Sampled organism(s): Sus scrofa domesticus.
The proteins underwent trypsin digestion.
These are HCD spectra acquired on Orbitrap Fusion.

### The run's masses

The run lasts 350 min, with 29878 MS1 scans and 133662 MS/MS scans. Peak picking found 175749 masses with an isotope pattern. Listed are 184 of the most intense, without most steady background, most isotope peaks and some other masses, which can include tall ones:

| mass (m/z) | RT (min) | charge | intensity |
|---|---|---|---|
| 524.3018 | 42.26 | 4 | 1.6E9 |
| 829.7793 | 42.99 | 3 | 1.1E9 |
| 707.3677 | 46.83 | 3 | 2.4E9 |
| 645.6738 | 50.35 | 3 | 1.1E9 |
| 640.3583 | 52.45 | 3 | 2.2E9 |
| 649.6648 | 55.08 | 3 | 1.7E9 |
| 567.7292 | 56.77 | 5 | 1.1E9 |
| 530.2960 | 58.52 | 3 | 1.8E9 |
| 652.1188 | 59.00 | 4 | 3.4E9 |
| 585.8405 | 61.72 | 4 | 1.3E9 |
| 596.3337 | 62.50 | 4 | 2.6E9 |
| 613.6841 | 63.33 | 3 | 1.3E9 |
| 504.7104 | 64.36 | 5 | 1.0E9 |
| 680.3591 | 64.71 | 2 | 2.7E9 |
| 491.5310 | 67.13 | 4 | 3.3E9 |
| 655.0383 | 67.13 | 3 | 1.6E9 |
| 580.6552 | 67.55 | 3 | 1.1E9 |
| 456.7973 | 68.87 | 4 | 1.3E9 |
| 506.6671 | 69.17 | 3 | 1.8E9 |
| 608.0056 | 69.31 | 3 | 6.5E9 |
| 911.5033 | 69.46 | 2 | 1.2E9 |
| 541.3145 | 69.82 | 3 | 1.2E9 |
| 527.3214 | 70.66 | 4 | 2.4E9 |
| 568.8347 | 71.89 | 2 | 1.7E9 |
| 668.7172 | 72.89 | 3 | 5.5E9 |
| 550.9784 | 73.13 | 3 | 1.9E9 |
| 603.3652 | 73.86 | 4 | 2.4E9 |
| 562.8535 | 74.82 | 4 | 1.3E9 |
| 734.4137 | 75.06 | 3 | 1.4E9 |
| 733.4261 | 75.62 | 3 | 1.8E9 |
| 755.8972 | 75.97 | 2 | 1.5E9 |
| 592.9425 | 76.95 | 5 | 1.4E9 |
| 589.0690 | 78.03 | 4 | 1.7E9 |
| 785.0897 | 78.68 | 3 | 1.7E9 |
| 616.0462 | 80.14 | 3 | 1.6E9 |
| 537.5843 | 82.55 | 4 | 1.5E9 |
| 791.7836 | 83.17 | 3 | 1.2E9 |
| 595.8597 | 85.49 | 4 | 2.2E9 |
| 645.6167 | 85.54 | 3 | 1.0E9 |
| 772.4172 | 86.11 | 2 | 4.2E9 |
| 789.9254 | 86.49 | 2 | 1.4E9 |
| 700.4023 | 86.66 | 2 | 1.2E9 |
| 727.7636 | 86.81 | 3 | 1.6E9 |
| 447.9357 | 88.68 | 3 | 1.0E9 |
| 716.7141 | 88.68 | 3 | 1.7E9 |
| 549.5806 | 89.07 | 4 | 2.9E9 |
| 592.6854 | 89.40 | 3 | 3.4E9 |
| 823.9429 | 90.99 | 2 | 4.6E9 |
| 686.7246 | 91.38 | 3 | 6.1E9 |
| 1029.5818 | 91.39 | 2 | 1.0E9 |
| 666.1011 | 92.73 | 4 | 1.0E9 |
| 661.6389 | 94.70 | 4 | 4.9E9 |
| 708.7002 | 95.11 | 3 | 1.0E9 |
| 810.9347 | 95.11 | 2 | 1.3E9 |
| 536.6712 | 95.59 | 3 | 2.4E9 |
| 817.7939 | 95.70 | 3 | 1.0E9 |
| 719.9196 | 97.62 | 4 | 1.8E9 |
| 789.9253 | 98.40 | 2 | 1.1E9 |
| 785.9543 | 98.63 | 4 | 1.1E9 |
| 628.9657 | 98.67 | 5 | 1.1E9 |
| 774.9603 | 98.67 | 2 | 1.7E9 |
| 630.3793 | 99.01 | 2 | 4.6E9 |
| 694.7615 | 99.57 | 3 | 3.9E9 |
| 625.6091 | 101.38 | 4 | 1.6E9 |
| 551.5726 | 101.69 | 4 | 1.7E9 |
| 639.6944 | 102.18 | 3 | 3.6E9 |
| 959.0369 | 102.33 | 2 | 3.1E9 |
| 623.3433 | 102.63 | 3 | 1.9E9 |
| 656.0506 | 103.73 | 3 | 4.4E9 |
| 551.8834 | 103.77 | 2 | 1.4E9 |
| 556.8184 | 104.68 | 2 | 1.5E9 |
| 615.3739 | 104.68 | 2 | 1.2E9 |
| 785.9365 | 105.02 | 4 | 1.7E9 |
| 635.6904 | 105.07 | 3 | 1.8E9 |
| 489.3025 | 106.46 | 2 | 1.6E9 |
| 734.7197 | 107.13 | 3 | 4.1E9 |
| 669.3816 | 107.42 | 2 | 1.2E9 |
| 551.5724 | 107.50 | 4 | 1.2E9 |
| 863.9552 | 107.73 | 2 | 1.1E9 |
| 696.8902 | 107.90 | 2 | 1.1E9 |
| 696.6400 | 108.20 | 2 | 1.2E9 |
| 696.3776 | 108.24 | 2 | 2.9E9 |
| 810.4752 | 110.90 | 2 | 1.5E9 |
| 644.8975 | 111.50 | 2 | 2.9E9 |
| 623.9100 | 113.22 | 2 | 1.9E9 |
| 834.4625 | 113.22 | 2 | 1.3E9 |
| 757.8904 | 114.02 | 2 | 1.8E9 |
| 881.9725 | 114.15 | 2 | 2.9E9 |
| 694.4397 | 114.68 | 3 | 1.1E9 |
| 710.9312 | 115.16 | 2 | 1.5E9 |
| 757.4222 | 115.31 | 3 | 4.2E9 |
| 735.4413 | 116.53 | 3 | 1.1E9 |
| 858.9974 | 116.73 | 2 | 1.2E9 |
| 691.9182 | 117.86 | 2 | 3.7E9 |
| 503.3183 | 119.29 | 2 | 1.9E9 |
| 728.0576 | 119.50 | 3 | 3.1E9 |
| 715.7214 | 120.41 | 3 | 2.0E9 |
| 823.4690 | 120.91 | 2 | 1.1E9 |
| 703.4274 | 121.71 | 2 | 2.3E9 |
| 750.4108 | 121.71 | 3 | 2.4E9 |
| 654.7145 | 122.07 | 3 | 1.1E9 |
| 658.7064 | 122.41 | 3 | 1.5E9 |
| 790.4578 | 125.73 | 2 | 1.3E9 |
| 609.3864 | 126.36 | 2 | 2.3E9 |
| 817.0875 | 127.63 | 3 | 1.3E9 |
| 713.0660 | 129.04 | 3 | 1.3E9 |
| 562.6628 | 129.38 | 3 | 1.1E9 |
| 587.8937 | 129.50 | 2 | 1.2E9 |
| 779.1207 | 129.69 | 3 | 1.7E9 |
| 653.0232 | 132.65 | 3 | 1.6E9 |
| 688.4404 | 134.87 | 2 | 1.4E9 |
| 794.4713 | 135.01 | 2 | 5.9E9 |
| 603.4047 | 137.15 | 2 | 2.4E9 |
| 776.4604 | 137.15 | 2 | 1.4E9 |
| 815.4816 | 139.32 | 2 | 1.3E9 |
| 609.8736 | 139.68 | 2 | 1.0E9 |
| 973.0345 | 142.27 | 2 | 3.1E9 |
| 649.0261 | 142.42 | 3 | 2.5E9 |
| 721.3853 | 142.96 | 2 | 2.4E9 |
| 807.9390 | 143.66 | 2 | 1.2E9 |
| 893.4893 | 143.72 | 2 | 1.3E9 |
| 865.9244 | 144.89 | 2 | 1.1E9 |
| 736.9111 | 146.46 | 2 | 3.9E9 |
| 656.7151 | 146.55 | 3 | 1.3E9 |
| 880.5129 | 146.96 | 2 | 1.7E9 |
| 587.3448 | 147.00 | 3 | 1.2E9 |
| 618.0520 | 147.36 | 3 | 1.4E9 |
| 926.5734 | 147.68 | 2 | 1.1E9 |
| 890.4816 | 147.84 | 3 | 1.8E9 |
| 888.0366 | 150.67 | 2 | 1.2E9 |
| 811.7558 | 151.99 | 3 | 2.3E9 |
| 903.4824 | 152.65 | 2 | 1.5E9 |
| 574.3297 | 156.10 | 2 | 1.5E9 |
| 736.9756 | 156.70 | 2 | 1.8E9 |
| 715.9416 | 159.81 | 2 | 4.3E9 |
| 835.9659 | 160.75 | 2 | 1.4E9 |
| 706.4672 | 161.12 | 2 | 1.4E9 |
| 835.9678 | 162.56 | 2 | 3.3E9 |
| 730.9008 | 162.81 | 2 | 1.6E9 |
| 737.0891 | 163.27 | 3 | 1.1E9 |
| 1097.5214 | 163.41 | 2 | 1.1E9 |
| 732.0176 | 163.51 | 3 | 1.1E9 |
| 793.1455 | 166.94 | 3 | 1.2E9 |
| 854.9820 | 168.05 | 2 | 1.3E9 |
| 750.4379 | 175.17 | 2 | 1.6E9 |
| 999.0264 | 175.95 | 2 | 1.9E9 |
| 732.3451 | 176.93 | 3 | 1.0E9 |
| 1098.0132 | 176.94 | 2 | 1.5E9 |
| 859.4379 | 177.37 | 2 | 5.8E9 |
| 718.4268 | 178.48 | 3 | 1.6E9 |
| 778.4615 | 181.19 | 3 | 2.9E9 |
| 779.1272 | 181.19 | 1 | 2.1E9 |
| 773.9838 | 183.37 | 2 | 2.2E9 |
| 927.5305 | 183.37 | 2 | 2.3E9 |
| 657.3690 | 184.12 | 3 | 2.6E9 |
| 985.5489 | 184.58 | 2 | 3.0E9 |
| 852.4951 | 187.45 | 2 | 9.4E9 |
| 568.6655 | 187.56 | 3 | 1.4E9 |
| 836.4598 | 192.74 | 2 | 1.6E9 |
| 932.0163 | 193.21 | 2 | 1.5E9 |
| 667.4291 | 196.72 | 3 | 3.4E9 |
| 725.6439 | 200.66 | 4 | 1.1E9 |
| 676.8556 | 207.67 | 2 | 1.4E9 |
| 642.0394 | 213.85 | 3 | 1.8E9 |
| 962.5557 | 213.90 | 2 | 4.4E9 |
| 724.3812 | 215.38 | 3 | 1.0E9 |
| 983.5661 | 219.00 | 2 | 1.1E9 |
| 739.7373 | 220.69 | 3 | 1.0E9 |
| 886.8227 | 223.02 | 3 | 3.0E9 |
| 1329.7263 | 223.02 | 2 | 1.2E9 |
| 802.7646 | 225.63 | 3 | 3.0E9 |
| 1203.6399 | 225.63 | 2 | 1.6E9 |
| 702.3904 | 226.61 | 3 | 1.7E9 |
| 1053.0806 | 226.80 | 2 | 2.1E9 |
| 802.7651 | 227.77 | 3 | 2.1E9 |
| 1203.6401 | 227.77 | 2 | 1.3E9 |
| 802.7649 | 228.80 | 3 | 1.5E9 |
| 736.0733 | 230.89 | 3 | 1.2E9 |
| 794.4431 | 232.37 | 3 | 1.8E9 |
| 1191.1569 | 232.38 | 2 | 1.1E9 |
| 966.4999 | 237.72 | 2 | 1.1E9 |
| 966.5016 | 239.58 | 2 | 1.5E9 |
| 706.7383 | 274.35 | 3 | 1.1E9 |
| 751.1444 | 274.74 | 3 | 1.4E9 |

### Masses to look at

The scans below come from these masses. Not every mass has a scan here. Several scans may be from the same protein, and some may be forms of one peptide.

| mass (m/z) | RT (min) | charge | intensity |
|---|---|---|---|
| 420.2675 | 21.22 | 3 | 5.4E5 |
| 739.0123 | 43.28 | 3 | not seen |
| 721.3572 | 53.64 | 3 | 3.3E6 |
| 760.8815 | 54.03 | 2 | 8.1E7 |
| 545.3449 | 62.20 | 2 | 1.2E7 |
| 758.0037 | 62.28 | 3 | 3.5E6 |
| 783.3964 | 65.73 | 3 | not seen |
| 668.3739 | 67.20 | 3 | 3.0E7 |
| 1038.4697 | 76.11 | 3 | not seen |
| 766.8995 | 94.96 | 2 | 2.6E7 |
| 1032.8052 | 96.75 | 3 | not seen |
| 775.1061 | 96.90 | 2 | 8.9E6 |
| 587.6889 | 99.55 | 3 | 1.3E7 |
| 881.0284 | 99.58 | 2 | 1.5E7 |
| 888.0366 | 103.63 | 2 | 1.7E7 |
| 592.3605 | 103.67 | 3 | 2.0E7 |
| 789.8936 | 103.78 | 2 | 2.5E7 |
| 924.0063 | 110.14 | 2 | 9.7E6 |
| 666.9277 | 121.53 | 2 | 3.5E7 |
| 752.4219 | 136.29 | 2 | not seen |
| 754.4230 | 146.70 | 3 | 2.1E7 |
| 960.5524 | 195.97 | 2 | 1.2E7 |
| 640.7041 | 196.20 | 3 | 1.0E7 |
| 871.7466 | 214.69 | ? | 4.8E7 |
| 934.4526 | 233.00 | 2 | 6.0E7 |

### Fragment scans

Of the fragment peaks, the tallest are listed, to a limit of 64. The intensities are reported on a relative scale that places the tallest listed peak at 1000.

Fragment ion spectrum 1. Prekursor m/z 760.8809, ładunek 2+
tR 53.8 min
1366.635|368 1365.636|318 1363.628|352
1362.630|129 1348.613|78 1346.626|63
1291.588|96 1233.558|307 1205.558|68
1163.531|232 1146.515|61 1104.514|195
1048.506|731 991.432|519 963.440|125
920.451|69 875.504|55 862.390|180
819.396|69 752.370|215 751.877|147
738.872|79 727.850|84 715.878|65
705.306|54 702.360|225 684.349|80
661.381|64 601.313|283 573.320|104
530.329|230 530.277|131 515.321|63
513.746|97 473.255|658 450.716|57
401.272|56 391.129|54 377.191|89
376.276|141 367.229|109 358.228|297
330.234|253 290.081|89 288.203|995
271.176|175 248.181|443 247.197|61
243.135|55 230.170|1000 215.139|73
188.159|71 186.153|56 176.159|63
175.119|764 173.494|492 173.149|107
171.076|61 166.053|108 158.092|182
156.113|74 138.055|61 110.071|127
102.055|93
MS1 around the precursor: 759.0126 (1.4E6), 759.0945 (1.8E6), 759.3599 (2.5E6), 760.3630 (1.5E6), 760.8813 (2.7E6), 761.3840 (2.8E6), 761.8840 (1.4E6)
Annotation:
102.055 → imm. E
158.092 → y_1-NH3
175.119 → y_1
215.139 → EL-CO internal
230.170 → intact tag
243.135 → EL internal
271.176 → y_2-NH3
288.203 → y_2
290.081 → C(+57.02)E internal
330.234 → a_1
358.228 → b_1
391.129 → TC(+57.02)E internal
473.255 → b_2
530.277 → b_3
530.329 → y_4
573.320 → a_4
601.313 → b_4
684.349 → b_5-H2O
702.360 → b_5
751.877 → prec-H2O++
752.370 → prec-NH3++
819.396 → y_6
862.390 → b_6
920.451 → y_7
963.440 → a_7
991.432 → b_7
1048.506 → y_9
1104.514 → b_8
1146.515 → y_10-NH3
1163.531 → y_10
1205.558 → a_9
1233.558 → b_9
Peptide matches:
1. (+229.16)-QDGATC(+57.02)ELEIR	99%
Source protein: non-specific serine/threonine protein kinase (A0A8D1NFF7)

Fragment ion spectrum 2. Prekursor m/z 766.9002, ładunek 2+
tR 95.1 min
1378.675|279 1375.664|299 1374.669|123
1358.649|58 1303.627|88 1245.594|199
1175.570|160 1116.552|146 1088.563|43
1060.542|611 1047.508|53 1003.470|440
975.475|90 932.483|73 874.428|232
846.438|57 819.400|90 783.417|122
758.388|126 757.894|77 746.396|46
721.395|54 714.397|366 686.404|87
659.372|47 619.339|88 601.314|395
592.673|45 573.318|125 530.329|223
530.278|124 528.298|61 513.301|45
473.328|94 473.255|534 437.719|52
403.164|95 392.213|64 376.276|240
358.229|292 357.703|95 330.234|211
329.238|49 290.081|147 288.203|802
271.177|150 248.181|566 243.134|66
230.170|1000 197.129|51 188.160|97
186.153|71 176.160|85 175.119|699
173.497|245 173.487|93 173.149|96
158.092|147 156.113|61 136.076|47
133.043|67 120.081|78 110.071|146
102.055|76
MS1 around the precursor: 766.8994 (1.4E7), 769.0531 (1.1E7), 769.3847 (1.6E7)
Annotation:
102.055 → imm. E
133.043 → imm. C(cam)
158.092 → y_1-NH3
175.119 → y_1
230.170 → intact tag
243.134 → EL internal
271.177 → y_2-NH3
288.203 → y_2
290.081 → C(+57.02)E internal
330.234 → a_1
358.229 → b_1
403.164 → LC(+57.02)E internal
473.255 → b_2
513.301 → y_4-NH3
530.278 → b_3
530.329 → y_4
573.318 → a_4
601.314 → b_4
659.372 → y_5
686.404 → a_5
714.397 → b_5
757.894 → prec-H2O++
758.388 → prec-NH3++
819.400 → y_6
846.438 → a_6
874.428 → b_6
932.483 → y_7
975.475 → a_7
1003.470 → b_7
1060.542 → y_9
1088.563 → a_8
1116.552 → b_8
1175.570 → y_10
1245.594 → b_9
Peptide matches:
1. (+229.16)-QDGALC(+57.02)ELEIR	99%
Source protein: non-specific serine/threonine protein kinase (A0A8D1NFF7)

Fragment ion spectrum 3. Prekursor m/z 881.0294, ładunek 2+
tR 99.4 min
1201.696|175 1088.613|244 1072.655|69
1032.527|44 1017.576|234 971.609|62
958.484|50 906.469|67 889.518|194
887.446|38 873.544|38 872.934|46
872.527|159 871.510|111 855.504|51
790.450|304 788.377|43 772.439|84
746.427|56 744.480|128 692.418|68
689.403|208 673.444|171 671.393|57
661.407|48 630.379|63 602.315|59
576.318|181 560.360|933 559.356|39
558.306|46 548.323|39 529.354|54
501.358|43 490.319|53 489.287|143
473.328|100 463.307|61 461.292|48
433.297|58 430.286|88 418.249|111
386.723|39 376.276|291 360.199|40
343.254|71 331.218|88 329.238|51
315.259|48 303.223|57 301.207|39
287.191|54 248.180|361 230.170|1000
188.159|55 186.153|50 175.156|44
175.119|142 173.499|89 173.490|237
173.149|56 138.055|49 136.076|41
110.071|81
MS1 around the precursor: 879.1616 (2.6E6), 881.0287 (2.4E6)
Annotation:
230.170 → intact tag
303.223 → a_1
331.218 → b_1
376.276 → y_1
418.249 → b_2
461.292 → a_3
463.307 → y_2
489.287 → b_3
548.323 → a_4
558.306 → b_4-H2O
560.360 → y_3
576.318 → b_4
661.407 → a_5
671.393 → b_5-H2O
673.444 → y_4
689.403 → b_5
744.480 → y_5
772.439 → b_6-H2O
790.450 → b_6
871.510 → b_7-H2O
889.518 → b_7
971.609 → y_7
1017.576 → b_8
1072.655 → y_8
1088.613 → b_9
1201.696 → b_10
Peptide matches:
1. (+229.16)-TSASLTVQALPSK(+229.16)	99%
Source protein: non-specific serine/threonine protein kinase (A0A8D1NFF7)

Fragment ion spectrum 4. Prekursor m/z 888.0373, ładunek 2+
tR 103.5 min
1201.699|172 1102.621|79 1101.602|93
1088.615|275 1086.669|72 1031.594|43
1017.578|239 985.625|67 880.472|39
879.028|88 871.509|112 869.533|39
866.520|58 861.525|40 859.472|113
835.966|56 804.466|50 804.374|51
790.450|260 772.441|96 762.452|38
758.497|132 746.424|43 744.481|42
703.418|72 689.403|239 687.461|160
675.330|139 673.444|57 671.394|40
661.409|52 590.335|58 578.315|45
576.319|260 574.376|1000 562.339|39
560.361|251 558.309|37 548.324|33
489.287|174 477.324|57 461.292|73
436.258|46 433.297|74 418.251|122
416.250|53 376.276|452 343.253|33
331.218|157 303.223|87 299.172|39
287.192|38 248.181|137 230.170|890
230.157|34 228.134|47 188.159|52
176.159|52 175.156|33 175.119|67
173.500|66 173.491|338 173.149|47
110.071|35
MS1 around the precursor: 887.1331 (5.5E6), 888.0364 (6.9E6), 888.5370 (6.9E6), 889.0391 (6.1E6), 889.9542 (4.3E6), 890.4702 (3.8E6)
Annotation:
228.134 → VQ internal
230.170 → intact tag
299.172 → VQA internal
303.223 → a_1
331.218 → b_1
376.276 → y_1
418.251 → b_2
461.292 → a_3
477.324 → y_2
489.287 → b_3
548.324 → a_4
558.309 → b_4-H2O
574.376 → y_3
576.319 → b_4
661.409 → a_5
671.394 → b_5-H2O
687.461 → y_4
689.403 → b_5
758.497 → y_5
762.452 → a_6
772.441 → b_6-H2O
790.450 → b_6
869.533 → y_6-NH3
871.509 → b_7-H2O
879.028 → prec-H2O++
985.625 → y_7
1017.578 → b_8
1086.669 → y_8
1088.615 → b_9
1201.699 → b_10
Peptide matches:
1. (+229.16)-TSASLTVQALPTK(+229.16)	99%
Source protein: non-specific serine/threonine protein kinase (A0A8D1NFF7)

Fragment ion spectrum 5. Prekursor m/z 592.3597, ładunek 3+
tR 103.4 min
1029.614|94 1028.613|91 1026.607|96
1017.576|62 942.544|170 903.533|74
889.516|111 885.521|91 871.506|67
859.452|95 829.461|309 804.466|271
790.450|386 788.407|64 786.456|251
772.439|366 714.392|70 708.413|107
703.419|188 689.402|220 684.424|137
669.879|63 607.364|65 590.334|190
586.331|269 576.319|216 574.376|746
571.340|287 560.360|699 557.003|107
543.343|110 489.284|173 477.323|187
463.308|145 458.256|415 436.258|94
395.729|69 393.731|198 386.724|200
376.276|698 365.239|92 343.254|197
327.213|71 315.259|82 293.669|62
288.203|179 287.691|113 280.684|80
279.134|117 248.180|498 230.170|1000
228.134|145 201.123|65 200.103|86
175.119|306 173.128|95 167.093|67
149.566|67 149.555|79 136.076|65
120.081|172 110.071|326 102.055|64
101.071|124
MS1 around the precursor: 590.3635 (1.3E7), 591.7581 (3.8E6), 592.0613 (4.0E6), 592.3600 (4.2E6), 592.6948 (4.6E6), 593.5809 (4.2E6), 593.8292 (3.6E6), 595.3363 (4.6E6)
Same neutral mass as scan 4, at another charge and at about the same time. Shared peaks include that scan's b_3, b_4, b_5, b_6, b_8, y_1, y_2 and y_3.
Annotation:
101.071 → imm. Q
230.170 → intact tag
287.691 → y_3++
376.276 → y_1
477.323 → y_2
489.284 → b_3
574.376 → y_3
576.319 → b_4
689.402 → b_5
772.439 → b_6-H2O
790.450 → b_6
871.506 → b_7-H2O
889.516 → b_7
1017.576 → b_8
Peptide matches:
1. (+229.16)-TSASLTVQALPTK(+229.16)	98%
Source protein: non-specific serine/threonine protein kinase (A0A8D1NFF7)

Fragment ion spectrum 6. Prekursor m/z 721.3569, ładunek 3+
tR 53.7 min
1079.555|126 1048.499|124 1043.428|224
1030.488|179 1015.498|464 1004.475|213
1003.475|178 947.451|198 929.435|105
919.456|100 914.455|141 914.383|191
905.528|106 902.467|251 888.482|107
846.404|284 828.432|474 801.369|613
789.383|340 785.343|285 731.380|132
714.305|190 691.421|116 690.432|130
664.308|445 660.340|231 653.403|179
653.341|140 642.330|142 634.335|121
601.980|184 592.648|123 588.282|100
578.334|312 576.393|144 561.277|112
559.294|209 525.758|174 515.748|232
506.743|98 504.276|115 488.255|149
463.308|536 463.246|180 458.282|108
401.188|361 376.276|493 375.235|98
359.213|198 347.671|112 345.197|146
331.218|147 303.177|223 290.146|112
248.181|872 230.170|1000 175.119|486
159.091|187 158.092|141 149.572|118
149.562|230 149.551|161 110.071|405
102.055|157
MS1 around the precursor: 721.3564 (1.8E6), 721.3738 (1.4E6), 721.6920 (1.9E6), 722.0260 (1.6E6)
Annotation:
102.055 → imm. E
110.071 → imm. H
158.092 → y_1-NH3
175.119 → y_1
230.170 → intact tag
331.218 → a_1
359.213 → b_1
375.235 → y_3
401.188 → y_6++
488.255 → b_2
504.276 → y_4
559.294 → b_3
642.330 → b_4-H2O
660.340 → b_4
664.308 → y_5
789.383 → b_5
801.369 → y_6
846.404 → b_6
914.455 → y_7
919.456 → a_7
929.435 → b_7-H2O
947.451 → b_7
1015.498 → y_8
1030.488 → b_8-H2O
1048.499 → b_8
Peptide matches:
1. (+229.16)-EEATEGTTVTLHC(+57.02)ELSR	99%
Source protein: non-specific serine/threonine protein kinase (A0A8D1NFF7)

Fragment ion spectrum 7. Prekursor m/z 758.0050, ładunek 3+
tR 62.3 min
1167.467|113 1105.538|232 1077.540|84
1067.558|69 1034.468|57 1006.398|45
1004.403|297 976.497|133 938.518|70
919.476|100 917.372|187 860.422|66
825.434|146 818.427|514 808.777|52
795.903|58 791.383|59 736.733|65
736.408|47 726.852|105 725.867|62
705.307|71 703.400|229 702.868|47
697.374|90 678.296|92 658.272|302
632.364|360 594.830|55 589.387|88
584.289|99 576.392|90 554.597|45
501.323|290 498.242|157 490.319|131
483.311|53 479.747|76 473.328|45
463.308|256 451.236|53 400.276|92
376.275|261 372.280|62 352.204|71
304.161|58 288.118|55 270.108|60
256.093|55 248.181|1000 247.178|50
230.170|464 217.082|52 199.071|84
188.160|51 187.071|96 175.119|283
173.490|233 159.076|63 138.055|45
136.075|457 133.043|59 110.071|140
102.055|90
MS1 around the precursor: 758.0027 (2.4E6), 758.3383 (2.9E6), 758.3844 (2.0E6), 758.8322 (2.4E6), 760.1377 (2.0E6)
Annotation:
102.055 → imm. E
110.071 → imm. H
133.043 → imm. C(cam)
136.075 → imm. Y
159.076 → TG internal
175.119 → y_1
187.071 → AD internal
199.071 → DT-H2O internal
217.082 → DT internal
230.170 → intact tag
270.108 → ADT-H2O internal
288.118 → ADT internal
304.161 → y_2
372.280 → a_2
400.276 → b_2
473.328 → a_3
483.311 → b_3-H2O
498.242 → y_4
501.323 → b_3
632.364 → b_4
658.272 → y_5
703.400 → b_5
818.427 → b_6
917.372 → y_7
919.476 → b_7
976.497 → b_8
1004.403 → y_8
1077.540 → a_9
1105.538 → b_9
1167.467 → y_9
Peptide matches:
1. (+229.16)-GLTMADTGEYSC(+57.02)VC(+57.02)GHER	99%
Source protein: non-specific serine/threonine protein kinase (A0A8D1NFF7)

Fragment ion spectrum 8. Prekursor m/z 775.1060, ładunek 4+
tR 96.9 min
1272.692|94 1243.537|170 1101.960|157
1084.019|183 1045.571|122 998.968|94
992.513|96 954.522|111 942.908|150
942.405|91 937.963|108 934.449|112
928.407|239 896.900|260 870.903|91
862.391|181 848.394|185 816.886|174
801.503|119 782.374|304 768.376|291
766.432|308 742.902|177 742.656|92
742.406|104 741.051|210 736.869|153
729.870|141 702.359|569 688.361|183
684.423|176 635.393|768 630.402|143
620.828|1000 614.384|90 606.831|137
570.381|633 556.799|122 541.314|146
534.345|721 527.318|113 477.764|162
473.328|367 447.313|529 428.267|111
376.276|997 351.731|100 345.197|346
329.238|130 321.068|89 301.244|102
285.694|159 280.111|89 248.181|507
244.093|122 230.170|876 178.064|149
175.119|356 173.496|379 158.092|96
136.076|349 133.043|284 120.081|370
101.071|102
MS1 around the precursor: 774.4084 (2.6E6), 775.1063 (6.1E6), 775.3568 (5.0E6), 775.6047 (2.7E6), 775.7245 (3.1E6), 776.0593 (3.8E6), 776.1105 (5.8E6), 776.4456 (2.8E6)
Annotation:
101.071 → imm. Q
120.081 → imm. F
133.043 → imm. C(cam)
136.076 → imm. Y
230.170 → intact tag
244.093 → QD internal
321.068 → C(+57.02)C(+57.02) internal
345.197 → b_1
376.276 → y_1
447.313 → y_2
477.764 → b_6++
534.345 → y_3
556.799 → b_8++
614.384 → b_3
620.828 → b_9++
635.393 → y_4
702.359 → b_10++
766.432 → y_5
782.374 → b_11++
862.391 → b_12++
942.405 → b_13++
942.908 → b_13++ isotope
954.522 → b_6
1101.960 → b_16++
Peptide matches:
1. (+229.16)-DLRPQDTGQYC(+57.02)C(+57.02)C(+57.02)FGDQMTSAK(+229.16) picked at isotope +1	99%
Source protein: non-specific serine/threonine protein kinase (A0A8D1NFF7)

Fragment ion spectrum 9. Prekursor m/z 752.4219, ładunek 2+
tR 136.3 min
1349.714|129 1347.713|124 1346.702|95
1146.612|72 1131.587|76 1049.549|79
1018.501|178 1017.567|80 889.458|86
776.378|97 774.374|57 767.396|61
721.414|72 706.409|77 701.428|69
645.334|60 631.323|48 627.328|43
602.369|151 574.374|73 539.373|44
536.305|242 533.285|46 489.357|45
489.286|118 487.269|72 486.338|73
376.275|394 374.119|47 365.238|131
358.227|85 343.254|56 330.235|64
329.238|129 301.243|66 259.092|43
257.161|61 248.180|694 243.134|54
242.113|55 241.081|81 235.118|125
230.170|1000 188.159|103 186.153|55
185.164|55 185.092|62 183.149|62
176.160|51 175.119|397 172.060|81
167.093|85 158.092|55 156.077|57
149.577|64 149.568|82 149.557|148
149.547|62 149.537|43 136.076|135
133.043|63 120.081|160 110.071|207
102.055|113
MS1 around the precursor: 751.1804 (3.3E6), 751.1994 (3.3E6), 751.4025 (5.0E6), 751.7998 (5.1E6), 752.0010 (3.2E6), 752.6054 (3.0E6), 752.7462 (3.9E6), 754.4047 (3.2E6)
Annotation:
102.055 → imm. E
158.092 → y_1-NH3
175.119 → y_1
230.170 → intact tag
257.161 → y_2-NH3
330.235 → a_1
358.227 → b_1
486.338 → y_4
487.269 → b_2
627.328 → b_4-H2O
645.334 → b_4
776.378 → b_5
889.458 → b_6
1017.567 → y_9
1018.501 → b_7
1131.587 → b_8
1146.612 → y_10
Peptide matches:
1. (+229.16)-QEGTMLELVVR	99%
Source protein: non-specific serine/threonine protein kinase (A0A8D1NFF7)

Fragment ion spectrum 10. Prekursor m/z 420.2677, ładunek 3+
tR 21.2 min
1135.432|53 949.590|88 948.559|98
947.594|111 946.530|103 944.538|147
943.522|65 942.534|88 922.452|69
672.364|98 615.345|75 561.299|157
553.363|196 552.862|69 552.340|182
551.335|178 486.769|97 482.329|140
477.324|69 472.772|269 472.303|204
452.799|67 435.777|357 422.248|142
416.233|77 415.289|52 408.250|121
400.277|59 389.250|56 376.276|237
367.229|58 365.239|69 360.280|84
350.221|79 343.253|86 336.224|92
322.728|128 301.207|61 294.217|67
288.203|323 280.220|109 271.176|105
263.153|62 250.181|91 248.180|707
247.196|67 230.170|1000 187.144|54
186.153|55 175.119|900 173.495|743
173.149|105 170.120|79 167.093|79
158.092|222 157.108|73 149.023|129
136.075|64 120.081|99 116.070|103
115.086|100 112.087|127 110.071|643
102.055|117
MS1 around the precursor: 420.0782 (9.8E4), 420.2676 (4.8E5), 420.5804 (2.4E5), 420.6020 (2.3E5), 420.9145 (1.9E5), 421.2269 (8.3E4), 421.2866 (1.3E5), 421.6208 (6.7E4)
Annotation:
102.055 → imm. E
112.087 → imm. R-NH3
157.108 → y_1-H2O
158.092 → y_1-NH3
175.119 → y_1
230.170 → intact tag
271.176 → y_2-NH3
288.203 → y_2
294.217 → b_1++
322.728 → b_2++
389.250 → y_3
435.777 → b_4++
615.345 → y_5
672.364 → y_6
Peptide matches:
1. (+229.16)-K(+229.16)GPETLR	98%
Source protein: non-specific serine/threonine protein kinase (A0A8D1NFF7)

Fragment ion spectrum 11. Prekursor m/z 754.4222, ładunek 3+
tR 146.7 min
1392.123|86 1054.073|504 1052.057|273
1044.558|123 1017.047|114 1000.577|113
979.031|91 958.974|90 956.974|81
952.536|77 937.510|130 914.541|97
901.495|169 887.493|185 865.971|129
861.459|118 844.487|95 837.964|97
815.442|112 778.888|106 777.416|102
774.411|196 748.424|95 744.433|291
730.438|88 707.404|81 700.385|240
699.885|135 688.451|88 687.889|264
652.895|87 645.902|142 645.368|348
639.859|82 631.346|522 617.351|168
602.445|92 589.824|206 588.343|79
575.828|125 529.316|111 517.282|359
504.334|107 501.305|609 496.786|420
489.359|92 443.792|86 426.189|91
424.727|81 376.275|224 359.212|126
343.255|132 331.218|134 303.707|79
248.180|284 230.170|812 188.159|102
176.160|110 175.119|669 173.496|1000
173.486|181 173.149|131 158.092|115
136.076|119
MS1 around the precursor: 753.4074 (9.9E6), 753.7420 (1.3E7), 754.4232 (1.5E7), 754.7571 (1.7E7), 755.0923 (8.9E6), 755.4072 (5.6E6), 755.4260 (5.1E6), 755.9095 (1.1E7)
Annotation:
158.092 → y_1-NH3
175.119 → y_1
230.170 → intact tag
331.218 → a_1
359.212 → b_1
443.792 → b_4++
501.305 → b_5++
529.316 → b_3
588.343 → y_6
631.346 → b_7++
645.368 → y_7
687.889 → b_8++
744.433 → b_9++
748.424 → prec-H2O+++
774.411 → y_8
865.971 → b_12++
887.493 → y_9
901.495 → b_13++
1000.577 → y_10
Peptide matches:
1. (+229.16)-EGLK(+229.16)DMEILEGGAATLR	99%
Source protein: non-specific serine/threonine protein kinase (A0A8D1NFF7)

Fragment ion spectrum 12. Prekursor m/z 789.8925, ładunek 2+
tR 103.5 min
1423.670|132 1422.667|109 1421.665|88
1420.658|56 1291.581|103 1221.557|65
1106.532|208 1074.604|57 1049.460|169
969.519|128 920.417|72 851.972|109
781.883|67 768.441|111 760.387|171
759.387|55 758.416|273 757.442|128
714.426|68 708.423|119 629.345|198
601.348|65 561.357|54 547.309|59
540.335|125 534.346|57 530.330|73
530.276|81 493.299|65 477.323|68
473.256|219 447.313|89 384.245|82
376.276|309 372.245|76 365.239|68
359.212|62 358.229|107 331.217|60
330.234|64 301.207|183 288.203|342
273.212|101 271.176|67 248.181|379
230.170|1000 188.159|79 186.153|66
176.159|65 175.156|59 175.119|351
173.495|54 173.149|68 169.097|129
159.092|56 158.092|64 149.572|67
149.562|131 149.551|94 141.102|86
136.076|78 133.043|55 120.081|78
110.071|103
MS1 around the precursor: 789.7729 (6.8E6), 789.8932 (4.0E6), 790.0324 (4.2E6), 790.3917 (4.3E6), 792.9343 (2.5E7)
Annotation:
133.043 → imm. C(cam)
158.092 → y_1-NH3
175.119 → y_1
230.170 → intact tag
271.176 → y_2-NH3
288.203 → y_2
330.234 → a_1
358.229 → b_1
473.256 → b_2
530.276 → b_3
530.330 → y_4
601.348 → a_4
629.345 → b_4
760.387 → b_5
920.417 → b_6
1049.460 → b_7
1106.532 → y_9
1221.557 → y_10
1291.581 → b_9
Peptide matches:
1. (+229.16)-QDGVMC(+57.02)ELEIR	99%
Source protein: non-specific serine/threonine protein kinase (A0A8D1NFF7)

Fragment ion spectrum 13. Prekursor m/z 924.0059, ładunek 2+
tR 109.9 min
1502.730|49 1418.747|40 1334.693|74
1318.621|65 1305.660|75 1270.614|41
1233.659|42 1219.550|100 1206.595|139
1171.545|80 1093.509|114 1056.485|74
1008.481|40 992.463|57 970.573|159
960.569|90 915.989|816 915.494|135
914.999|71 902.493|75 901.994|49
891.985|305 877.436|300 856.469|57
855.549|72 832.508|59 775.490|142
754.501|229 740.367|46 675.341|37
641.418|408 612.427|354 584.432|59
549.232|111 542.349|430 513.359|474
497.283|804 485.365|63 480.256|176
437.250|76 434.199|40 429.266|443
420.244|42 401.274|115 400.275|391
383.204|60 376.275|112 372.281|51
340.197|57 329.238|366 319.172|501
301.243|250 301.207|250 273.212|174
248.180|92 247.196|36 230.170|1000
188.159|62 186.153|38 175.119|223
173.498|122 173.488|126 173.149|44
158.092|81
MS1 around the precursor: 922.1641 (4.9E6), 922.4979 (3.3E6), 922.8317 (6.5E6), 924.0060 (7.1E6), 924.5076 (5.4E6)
Annotation:
158.092 → y_1-NH3
175.119 → y_1
230.170 → intact tag
273.212 → a_1
301.207 → b_1
319.172 → y_3
401.274 → a_2
429.266 → b_2
434.199 → y_4
542.349 → b_3
641.418 → b_4
675.341 → y_6
754.501 → b_5
855.549 → b_6
877.436 → y_8
914.999 → prec-H2O++
915.494 → prec-NH3++
970.573 → b_7
992.463 → y_9
1093.509 → y_10
1206.595 → y_11
1305.660 → y_12
1418.747 → y_13
Peptide matches:
1. (+229.16)-AQLVITDTTLQDSGR	99%
Source protein: non-specific serine/threonine protein kinase (A0A8D1NFF7)

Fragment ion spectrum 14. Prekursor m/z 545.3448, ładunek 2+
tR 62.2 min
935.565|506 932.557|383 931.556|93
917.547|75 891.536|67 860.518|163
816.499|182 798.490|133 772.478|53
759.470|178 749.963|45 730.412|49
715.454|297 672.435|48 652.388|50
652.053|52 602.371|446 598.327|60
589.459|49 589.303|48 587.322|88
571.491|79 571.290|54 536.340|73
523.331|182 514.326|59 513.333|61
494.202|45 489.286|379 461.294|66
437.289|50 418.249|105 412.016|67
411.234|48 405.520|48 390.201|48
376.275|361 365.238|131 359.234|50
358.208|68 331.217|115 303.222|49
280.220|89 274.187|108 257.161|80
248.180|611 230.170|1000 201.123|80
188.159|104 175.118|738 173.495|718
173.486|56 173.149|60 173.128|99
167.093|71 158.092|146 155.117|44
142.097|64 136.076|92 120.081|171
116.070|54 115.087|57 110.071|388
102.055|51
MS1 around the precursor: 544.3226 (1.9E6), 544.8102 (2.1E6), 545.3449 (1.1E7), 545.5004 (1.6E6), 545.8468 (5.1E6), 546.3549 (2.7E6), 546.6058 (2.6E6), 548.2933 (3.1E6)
Annotation:
158.092 → y_1-NH3
175.118 → y_1
230.170 → intact tag
257.161 → y_2-NH3
274.187 → y_2
303.222 → a_1
331.217 → b_1
358.208 → y_3-NH3
418.249 → b_2
461.294 → a_3
489.286 → b_3
536.340 → prec-H2O++
602.371 → b_4
672.435 → y_6
715.454 → b_5
759.470 → y_7
798.490 → b_6-H2O
816.499 → b_6
Peptide matches:
1. (+229.16)-TSAILTVR	99%
Source protein: non-specific serine/threonine protein kinase (A0A8D1NFF7)

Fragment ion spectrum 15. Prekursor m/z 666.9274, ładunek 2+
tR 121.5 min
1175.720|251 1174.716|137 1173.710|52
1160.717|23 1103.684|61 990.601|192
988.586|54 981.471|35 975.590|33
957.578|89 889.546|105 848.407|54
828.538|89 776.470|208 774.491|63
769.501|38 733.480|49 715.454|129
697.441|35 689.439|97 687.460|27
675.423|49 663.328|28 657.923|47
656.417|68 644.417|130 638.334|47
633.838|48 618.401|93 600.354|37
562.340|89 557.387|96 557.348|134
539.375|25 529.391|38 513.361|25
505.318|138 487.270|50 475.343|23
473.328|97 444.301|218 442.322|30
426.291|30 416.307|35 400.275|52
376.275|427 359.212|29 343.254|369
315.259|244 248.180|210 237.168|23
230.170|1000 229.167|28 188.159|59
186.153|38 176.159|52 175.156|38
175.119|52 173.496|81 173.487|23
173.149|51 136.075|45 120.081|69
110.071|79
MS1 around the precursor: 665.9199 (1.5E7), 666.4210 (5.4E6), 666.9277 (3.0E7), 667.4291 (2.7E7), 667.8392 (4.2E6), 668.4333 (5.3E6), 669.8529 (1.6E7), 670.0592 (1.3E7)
Annotation:
230.170 → intact tag
315.259 → a_1
343.254 → b_1
376.275 → y_1
416.307 → a_2
426.291 → b_2-H2O
444.301 → b_2
505.318 → y_2
529.391 → a_3
539.375 → b_3-H2O
557.387 → b_3
618.401 → y_3
644.417 → b_4
657.923 → prec-H2O++
687.460 → a_5
689.439 → y_4
697.441 → b_5-H2O
715.454 → b_5
776.470 → y_5
828.538 → b_6
889.546 → y_6
957.578 → b_7
990.601 → y_7
Peptide matches:
1. (+229.16)-LTISALEK(+229.16)	99%
Source protein: non-specific serine/threonine protein kinase (A0A8D1NFF7)
Looks chimeric with: (+229.16)-IVDVIGEK(+229.16), 2+, precursor 665.92. Ions: b_2 442.322, b_3 557.348, y_3 562.340, b_4 656.417, y_4 675.423, b_5 769.501, y_5 774.491, y_7 988.586

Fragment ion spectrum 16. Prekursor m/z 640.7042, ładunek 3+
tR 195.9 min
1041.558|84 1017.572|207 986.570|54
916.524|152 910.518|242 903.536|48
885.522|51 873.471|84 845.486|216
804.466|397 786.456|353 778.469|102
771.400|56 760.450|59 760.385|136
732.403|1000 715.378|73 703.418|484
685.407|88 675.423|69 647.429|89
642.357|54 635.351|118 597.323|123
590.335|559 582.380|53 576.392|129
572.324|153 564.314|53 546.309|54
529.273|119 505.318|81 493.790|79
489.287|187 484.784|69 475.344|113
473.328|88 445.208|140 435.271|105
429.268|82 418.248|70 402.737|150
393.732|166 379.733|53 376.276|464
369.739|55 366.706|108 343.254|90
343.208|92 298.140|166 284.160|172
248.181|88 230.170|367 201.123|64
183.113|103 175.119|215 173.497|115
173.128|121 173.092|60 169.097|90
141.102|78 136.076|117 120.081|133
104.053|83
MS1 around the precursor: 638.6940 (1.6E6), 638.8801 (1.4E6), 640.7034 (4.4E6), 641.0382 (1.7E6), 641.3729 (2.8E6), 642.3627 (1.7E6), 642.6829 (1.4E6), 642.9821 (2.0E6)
Annotation:
120.081 → imm. F
141.102 → PA-CO internal
169.097 → PA internal
173.092 → AT internal
173.128 → TV-CO internal
175.119 → y_1
183.113 → TV-H2O internal
201.123 → TV internal
230.170 → intact tag
298.140 → PAE internal
366.706 → y_6++
418.248 → b_2
435.271 → y_3
445.208 → PAEF internal
489.287 → b_3
546.309 → y_4-H2O
564.314 → y_4
572.324 → b_4-H2O
590.335 → b_4
635.351 → y_5
675.423 → a_5
685.407 → b_5-H2O
703.418 → b_5
715.378 → y_6-NH3
732.403 → y_6
786.456 → b_6-H2O
804.466 → b_6
845.486 → y_7
885.522 → b_7-H2O
903.536 → b_7
916.524 → y_8
986.570 → b_8-H2O
1017.572 → y_9
Peptide matches:
1. (+229.16)-TSATLTVTALPAEFIR	99%
Source protein: non-specific serine/threonine protein kinase (A0A8D1NFF7)

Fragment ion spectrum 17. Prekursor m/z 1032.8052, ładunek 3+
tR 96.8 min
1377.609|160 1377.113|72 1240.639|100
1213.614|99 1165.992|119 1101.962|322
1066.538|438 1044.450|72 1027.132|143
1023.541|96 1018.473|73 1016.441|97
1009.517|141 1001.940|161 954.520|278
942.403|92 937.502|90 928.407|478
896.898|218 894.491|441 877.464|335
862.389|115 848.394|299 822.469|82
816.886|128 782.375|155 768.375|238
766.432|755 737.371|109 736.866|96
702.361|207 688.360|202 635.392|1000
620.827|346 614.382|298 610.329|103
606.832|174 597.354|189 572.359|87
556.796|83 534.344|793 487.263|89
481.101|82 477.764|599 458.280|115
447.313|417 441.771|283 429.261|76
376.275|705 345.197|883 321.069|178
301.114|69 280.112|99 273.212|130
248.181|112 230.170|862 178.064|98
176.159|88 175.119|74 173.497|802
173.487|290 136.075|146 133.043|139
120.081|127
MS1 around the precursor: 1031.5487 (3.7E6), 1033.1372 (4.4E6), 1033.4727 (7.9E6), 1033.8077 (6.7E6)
Annotation:
120.081 → imm. F
133.043 → imm. C(cam)
136.075 → imm. Y
230.170 → intact tag
301.114 → GDQ internal
321.069 → C(+57.02)C(+57.02) internal
345.197 → b_1
376.275 → y_1
447.313 → y_2
458.280 → b_2
477.764 → b_6++
481.101 → C(+57.02)C(+57.02)C(+57.02) internal
534.344 → y_3
556.796 → b_8++
597.354 → b_3-NH3
614.382 → b_3
620.827 → b_9++
635.392 → y_4
702.361 → b_10++
766.432 → y_5
782.375 → b_11++
822.469 → b_5-NH3
862.389 → b_12++
877.464 → y_6-NH3
894.491 → y_6
937.502 → b_6-NH3
942.403 → b_13++
954.520 → b_6
1009.517 → y_7
1027.132 → prec-NH3+++
1044.450 → b_15++
1066.538 → y_8
1101.962 → b_16++
1165.992 → b_17++
1213.614 → y_9
1240.639 → b_9
Peptide matches:
1. (+229.16)-DLRPQDTGQYC(+57.02)C(+57.02)C(+57.02)FGDQMTSAK(+229.16)	99%
Source protein: non-specific serine/threonine protein kinase (A0A8D1NFF7)

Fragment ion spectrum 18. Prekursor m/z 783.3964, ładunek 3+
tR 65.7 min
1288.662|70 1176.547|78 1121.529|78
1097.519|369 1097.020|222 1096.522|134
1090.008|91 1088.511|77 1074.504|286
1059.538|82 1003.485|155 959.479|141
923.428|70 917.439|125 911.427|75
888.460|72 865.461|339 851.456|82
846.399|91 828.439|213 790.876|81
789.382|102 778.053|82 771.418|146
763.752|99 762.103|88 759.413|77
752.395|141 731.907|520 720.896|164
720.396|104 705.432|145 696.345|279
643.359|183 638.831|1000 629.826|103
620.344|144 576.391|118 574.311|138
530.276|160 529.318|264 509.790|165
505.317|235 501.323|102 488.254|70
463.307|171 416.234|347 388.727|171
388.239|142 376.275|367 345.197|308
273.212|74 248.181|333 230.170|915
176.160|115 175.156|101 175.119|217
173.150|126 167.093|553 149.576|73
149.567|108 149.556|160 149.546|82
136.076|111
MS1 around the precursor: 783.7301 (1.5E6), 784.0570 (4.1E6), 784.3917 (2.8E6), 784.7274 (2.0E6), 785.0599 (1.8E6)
Annotation:
230.170 → intact tag
376.275 → y_1
463.307 → y_2
488.254 → b_2
530.276 → y_6++
576.391 → y_3
705.432 → y_4
789.382 → b_5
846.399 → b_6
865.461 → y_5
917.439 → b_7
1059.538 → y_6
1176.547 → b_10
Peptide matches:
1. (+229.16)-EEATEGASATLH(+57.02)C(+57.02)ELSK(+229.16)	90%
Source protein: non-specific serine/threonine protein kinase (A0A8D1NFF7)

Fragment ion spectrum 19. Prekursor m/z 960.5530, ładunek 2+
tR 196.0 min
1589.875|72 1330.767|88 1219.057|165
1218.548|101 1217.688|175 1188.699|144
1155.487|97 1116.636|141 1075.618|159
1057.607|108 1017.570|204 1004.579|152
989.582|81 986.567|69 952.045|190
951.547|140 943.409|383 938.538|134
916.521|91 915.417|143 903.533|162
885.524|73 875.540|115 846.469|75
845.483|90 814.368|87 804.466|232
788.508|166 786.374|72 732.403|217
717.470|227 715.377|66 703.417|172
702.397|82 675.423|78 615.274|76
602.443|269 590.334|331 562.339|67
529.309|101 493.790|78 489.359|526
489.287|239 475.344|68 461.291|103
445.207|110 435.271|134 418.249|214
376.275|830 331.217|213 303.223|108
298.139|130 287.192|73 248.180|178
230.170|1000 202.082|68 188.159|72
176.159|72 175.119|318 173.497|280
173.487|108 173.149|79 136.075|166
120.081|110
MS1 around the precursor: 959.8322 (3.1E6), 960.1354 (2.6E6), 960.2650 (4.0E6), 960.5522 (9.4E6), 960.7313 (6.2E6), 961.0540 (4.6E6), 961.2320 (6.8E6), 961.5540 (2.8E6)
Same neutral mass as scan 16, at another charge and at about the same time. Recurring here: scan 16's b_6, b_7, y_1, y_3, y_6, y_7, y_8 and y_9.
Annotation:
120.081 → imm. F
175.119 → y_1
230.170 → intact tag
298.139 → PAE internal
303.223 → a_1
331.217 → b_1
418.249 → b_2
435.271 → y_3
445.207 → PAEF internal
461.291 → a_3
489.287 → b_3
562.339 → a_4
590.334 → b_4
675.423 → a_5
703.417 → b_5
715.377 → y_6-NH3
732.403 → y_6
804.466 → b_6
845.483 → y_7
875.540 → a_7
885.524 → b_7-H2O
903.533 → b_7
916.521 → y_8
951.547 → prec-H2O++
952.045 → prec-NH3++
986.567 → b_8-H2O
1004.579 → b_8
1017.570 → y_9
1057.607 → b_9-H2O
1075.618 → b_9
1116.636 → y_10
1188.699 → b_10
1217.688 → y_11
1330.767 → y_12
1589.875 → y_15
Peptide matches:
1. (+229.16)-TSATLTVTALPAEFIR	99%
Source protein: non-specific serine/threonine protein kinase (A0A8D1NFF7)

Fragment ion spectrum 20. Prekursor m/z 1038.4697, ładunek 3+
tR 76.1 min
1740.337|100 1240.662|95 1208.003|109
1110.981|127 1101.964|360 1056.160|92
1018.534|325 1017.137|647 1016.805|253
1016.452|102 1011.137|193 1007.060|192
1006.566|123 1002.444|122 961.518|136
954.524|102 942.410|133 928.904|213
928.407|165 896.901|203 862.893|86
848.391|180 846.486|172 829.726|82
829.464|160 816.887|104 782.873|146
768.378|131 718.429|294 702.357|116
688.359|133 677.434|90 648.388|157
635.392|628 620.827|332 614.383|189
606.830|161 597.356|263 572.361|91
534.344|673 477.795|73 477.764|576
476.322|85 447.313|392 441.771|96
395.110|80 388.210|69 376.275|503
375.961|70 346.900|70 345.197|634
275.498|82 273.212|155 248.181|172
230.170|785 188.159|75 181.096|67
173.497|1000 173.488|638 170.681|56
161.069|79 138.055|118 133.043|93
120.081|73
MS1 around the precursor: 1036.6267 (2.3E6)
Annotation:
120.081 → imm. F
133.043 → imm. C(cam)
230.170 → intact tag
345.197 → b_1
376.275 → y_1
447.313 → y_2
477.764 → b_6++
534.344 → y_3
597.356 → b_3-NH3
614.383 → b_3
620.827 → b_9++
635.392 → y_4
702.357 → b_10++
718.429 → y_5-CH4SO
846.486 → y_6-CH4SO
942.410 → b_13++
954.524 → b_6
961.518 → y_7-CH4SO
1016.805 → prec-CH4SO+++
1017.137 → prec-CH4SO+++ isotope
1018.534 → y_8-CH4SO
1101.964 → b_16++
Peptide matches:
1. (+229.16)-DLRPQDTGQYC(+57.02)C(+57.02)C(+57.02)FGDQM(+15.99)TSAK(+229.16) picked at isotope +1	98%
Source protein: non-specific serine/threonine protein kinase (A0A8D1NFF7)

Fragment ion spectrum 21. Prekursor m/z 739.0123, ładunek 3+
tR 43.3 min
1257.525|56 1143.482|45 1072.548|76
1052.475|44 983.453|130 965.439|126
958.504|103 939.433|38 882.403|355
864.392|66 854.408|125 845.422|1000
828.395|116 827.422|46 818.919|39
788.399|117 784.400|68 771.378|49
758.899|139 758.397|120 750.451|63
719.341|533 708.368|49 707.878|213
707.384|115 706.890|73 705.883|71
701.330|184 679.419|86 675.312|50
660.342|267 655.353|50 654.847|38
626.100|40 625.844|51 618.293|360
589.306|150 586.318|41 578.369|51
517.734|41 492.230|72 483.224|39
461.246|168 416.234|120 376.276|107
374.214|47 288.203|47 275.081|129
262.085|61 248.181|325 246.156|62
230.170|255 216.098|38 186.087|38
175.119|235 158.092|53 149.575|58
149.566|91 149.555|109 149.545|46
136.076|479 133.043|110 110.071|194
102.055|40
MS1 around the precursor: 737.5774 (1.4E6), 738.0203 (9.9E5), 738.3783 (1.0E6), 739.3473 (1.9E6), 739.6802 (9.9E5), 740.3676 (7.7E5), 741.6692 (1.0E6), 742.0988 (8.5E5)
Annotation:
133.043 → imm. C(cam)
136.076 → imm. Y
158.092 → y_1-NH3
175.119 → y_1
186.087 → GQ internal
216.098 → QS internal
230.170 → intact tag
246.156 → y_2
262.085 → TC(+57.02) internal
275.081 → C(+57.02)N internal
374.214 → y_3
416.234 → b_2
461.246 → y_4
589.306 → y_5
618.293 → b_4
660.342 → y_6
701.330 → b_5-H2O
719.341 → b_5
771.378 → y_7-NH3
788.399 → y_7
828.395 → y_8-NH3
845.422 → y_8
854.408 → a_6
864.392 → b_6-H2O
882.403 → b_6
958.504 → y_9
965.439 → b_7-H2O
983.453 → b_7
1072.548 → y_10
1143.482 → b_8
1257.525 → b_9
Peptide matches:
1. (+229.16)-ADSDTYTC(+57.02)NIGQAQSQAR	99%
Source protein: non-specific serine/threonine protein kinase (A0A8D1NFF7)

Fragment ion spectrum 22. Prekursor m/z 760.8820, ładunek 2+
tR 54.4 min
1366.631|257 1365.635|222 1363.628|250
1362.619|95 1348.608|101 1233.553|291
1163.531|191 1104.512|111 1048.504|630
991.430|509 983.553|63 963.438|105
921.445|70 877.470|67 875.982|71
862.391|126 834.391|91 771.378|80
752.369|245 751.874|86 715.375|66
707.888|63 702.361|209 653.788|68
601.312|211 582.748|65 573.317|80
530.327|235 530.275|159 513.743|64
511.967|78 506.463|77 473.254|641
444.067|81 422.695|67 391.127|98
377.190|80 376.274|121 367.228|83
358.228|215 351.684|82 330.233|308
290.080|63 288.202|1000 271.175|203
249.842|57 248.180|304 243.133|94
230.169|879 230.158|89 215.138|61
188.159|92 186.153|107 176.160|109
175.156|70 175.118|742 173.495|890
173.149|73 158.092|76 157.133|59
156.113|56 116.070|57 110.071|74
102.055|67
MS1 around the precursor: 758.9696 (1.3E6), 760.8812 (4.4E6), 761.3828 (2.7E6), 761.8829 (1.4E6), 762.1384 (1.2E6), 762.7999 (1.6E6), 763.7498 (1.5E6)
Same precursor as scan 1. Recurring here: scan 1's b_7, b_8, b_9, y_1, y_2, y_4, y_9 and y_10.
Annotation:
102.055 → imm. E
158.092 → y_1-NH3
175.118 → y_1
215.138 → EL-CO internal
230.169 → intact tag
243.133 → EL internal
271.175 → y_2-NH3
288.202 → y_2
290.080 → C(+57.02)E internal
330.233 → a_1
358.228 → b_1
391.127 → TC(+57.02)E internal
473.254 → b_2
530.275 → b_3
530.327 → y_4
573.317 → a_4
601.312 → b_4
702.361 → b_5
751.874 → prec-H2O++
752.369 → prec-NH3++
834.391 → a_6
862.391 → b_6
963.438 → a_7
991.430 → b_7
1048.504 → y_9
1104.512 → b_8
1163.531 → y_10
1233.553 → b_9
Peptide matches:
1. (+229.16)-QDGATC(+57.02)ELEIR	99%
Source protein: non-specific serine/threonine protein kinase (A0A8D1NFF7)

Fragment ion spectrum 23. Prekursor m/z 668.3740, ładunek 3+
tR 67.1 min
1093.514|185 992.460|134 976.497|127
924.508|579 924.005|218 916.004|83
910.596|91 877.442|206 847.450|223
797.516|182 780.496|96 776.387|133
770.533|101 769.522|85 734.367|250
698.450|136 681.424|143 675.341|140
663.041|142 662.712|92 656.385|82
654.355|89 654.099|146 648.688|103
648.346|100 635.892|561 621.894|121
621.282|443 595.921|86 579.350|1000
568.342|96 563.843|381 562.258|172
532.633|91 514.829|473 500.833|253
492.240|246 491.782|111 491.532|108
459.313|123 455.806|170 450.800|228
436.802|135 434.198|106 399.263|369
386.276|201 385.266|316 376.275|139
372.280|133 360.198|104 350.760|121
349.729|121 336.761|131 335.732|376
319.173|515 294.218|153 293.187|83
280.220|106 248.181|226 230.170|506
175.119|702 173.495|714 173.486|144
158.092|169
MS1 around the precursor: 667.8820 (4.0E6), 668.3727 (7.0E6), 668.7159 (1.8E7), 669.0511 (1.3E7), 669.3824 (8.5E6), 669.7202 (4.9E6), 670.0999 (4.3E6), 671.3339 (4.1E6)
Compared with scan 13, this peptide measures about 156.10 Da heavier. Recurring here: that scan's y_1, y_3, y_4, y_6, y_8, y_9 and y_10. Shifted by that mass: that scan's b_3 to 698.450 (b_4 here), b_4 to 797.516 (b_5 here), b_5 to 910.596 (b_6 here).
Annotation:
158.092 → y_1-NH3
175.119 → y_1
230.170 → intact tag
293.187 → b_3++
319.173 → y_3
349.729 → b_4++
399.263 → b_5++
434.198 → y_4
455.806 → b_6++
562.258 → y_5
563.843 → b_8++
568.342 → b_3-NH3
675.341 → y_6
681.424 → b_4-NH3
698.450 → b_4
769.522 → a_5
776.387 → y_7
780.496 → b_5-NH3
797.516 → b_5
877.442 → y_8
910.596 → b_6
992.460 → y_9
1093.514 → y_10
Peptide matches:
1. (+229.16)-RAQLVITDTTLQDSGR	99%
Source protein: non-specific serine/threonine protein kinase (A0A8D1NFF7)
Looks chimeric with: (+229.16)-K(+229.16)LAEQELIETSER, 3+, precursor 668.72. Ions: y_4 492.240, y_5 621.282, y_6 734.367, y_7 847.450, y_8 976.497

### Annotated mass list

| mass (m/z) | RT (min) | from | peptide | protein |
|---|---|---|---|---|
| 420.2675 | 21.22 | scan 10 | (+229.16)-K(+229.16)GPETLR | non-specific serine/threonine protein kinase (A0A8D1NFF7) |
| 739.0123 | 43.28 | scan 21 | (+229.16)-ADSDTYTC(+57.02)NIGQAQSQAR | non-specific serine/threonine protein kinase (A0A8D1NFF7) |
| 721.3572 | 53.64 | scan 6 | (+229.16)-EEATEGTTVTLHC(+57.02)ELSR | non-specific serine/threonine protein kinase (A0A8D1NFF7) |
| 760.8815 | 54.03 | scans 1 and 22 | (+229.16)-QDGATC(+57.02)ELEIR | non-specific serine/threonine protein kinase (A0A8D1NFF7) |
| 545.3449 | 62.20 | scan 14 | (+229.16)-TSAILTVR | non-specific serine/threonine protein kinase (A0A8D1NFF7) |
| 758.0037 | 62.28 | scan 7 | (+229.16)-GLTMADTGEYSC(+57.02)VC(+57.02)GHER | non-specific serine/threonine protein kinase (A0A8D1NFF7) |
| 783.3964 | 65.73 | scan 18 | (+229.16)-EEATEGASATLH(+57.02)C(+57.02)ELSK(+229.16) | non-specific serine/threonine protein kinase (A0A8D1NFF7) |
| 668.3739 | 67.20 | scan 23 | (+229.16)-RAQLVITDTTLQDSGR | non-specific serine/threonine protein kinase (A0A8D1NFF7) |
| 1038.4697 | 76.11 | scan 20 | (+229.16)-DLRPQDTGQYC(+57.02)C(+57.02)C(+57.02)FGDQM(+15.99)TSAK(+229.16) picked at isotope +1 | non-specific serine/threonine protein kinase (A0A8D1NFF7) |
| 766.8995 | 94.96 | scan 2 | (+229.16)-QDGALC(+57.02)ELEIR | non-specific serine/threonine protein kinase (A0A8D1NFF7) |
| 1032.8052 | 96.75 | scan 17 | (+229.16)-DLRPQDTGQYC(+57.02)C(+57.02)C(+57.02)FGDQMTSAK(+229.16) | non-specific serine/threonine protein kinase (A0A8D1NFF7) |
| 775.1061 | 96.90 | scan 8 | (+229.16)-DLRPQDTGQYC(+57.02)C(+57.02)C(+57.02)FGDQMTSAK(+229.16) picked at isotope +1 | non-specific serine/threonine protein kinase (A0A8D1NFF7) |
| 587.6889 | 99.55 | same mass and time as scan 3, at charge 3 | (+229.16)-TSASLTVQALPSK(+229.16) | non-specific serine/threonine protein kinase (A0A8D1NFF7) |
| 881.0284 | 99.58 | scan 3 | (+229.16)-TSASLTVQALPSK(+229.16) | non-specific serine/threonine protein kinase (A0A8D1NFF7) |
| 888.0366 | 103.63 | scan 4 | (+229.16)-TSASLTVQALPTK(+229.16) | non-specific serine/threonine protein kinase (A0A8D1NFF7) |
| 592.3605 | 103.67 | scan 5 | (+229.16)-TSASLTVQALPTK(+229.16) | non-specific serine/threonine protein kinase (A0A8D1NFF7) |
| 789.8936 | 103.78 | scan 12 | (+229.16)-QDGVMC(+57.02)ELEIR | non-specific serine/threonine protein kinase (A0A8D1NFF7) |
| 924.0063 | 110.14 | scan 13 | (+229.16)-AQLVITDTTLQDSGR | non-specific serine/threonine protein kinase (A0A8D1NFF7) |
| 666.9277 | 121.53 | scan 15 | (+229.16)-LTISALEK(+229.16) | non-specific serine/threonine protein kinase (A0A8D1NFF7) |
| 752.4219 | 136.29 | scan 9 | (+229.16)-QEGTMLELVVR | non-specific serine/threonine protein kinase (A0A8D1NFF7) |
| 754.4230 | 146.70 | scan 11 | (+229.16)-EGLK(+229.16)DMEILEGGAATLR | non-specific serine/threonine protein kinase (A0A8D1NFF7) |
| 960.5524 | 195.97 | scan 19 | (+229.16)-TSATLTVTALPAEFIR | non-specific serine/threonine protein kinase (A0A8D1NFF7) |
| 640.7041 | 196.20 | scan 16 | (+229.16)-TSATLTVTALPAEFIR | non-specific serine/threonine protein kinase (A0A8D1NFF7) |
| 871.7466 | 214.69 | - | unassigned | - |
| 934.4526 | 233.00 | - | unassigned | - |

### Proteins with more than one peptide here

- Scans 1, 2, 3, 4, 5, 6, 7, 8, 9, 10, 11, 12, 13, 14, 15, 16, 17, 18, 19, 20, 21, 22 and 23: 18 peptides of non-specific serine/threonine protein kinase (A0A8D1NFF7). These scans cover residues 3299-3324, 3476-3491, 3516-3532, 3561-3593, 3634-3640, 3678-3693, 3737-3747, 3766-3778, 3786-3802, 3825-3853, 3874-3890, 3913-3923, 4015-4022 and 4306-4318 of its 7155 residues.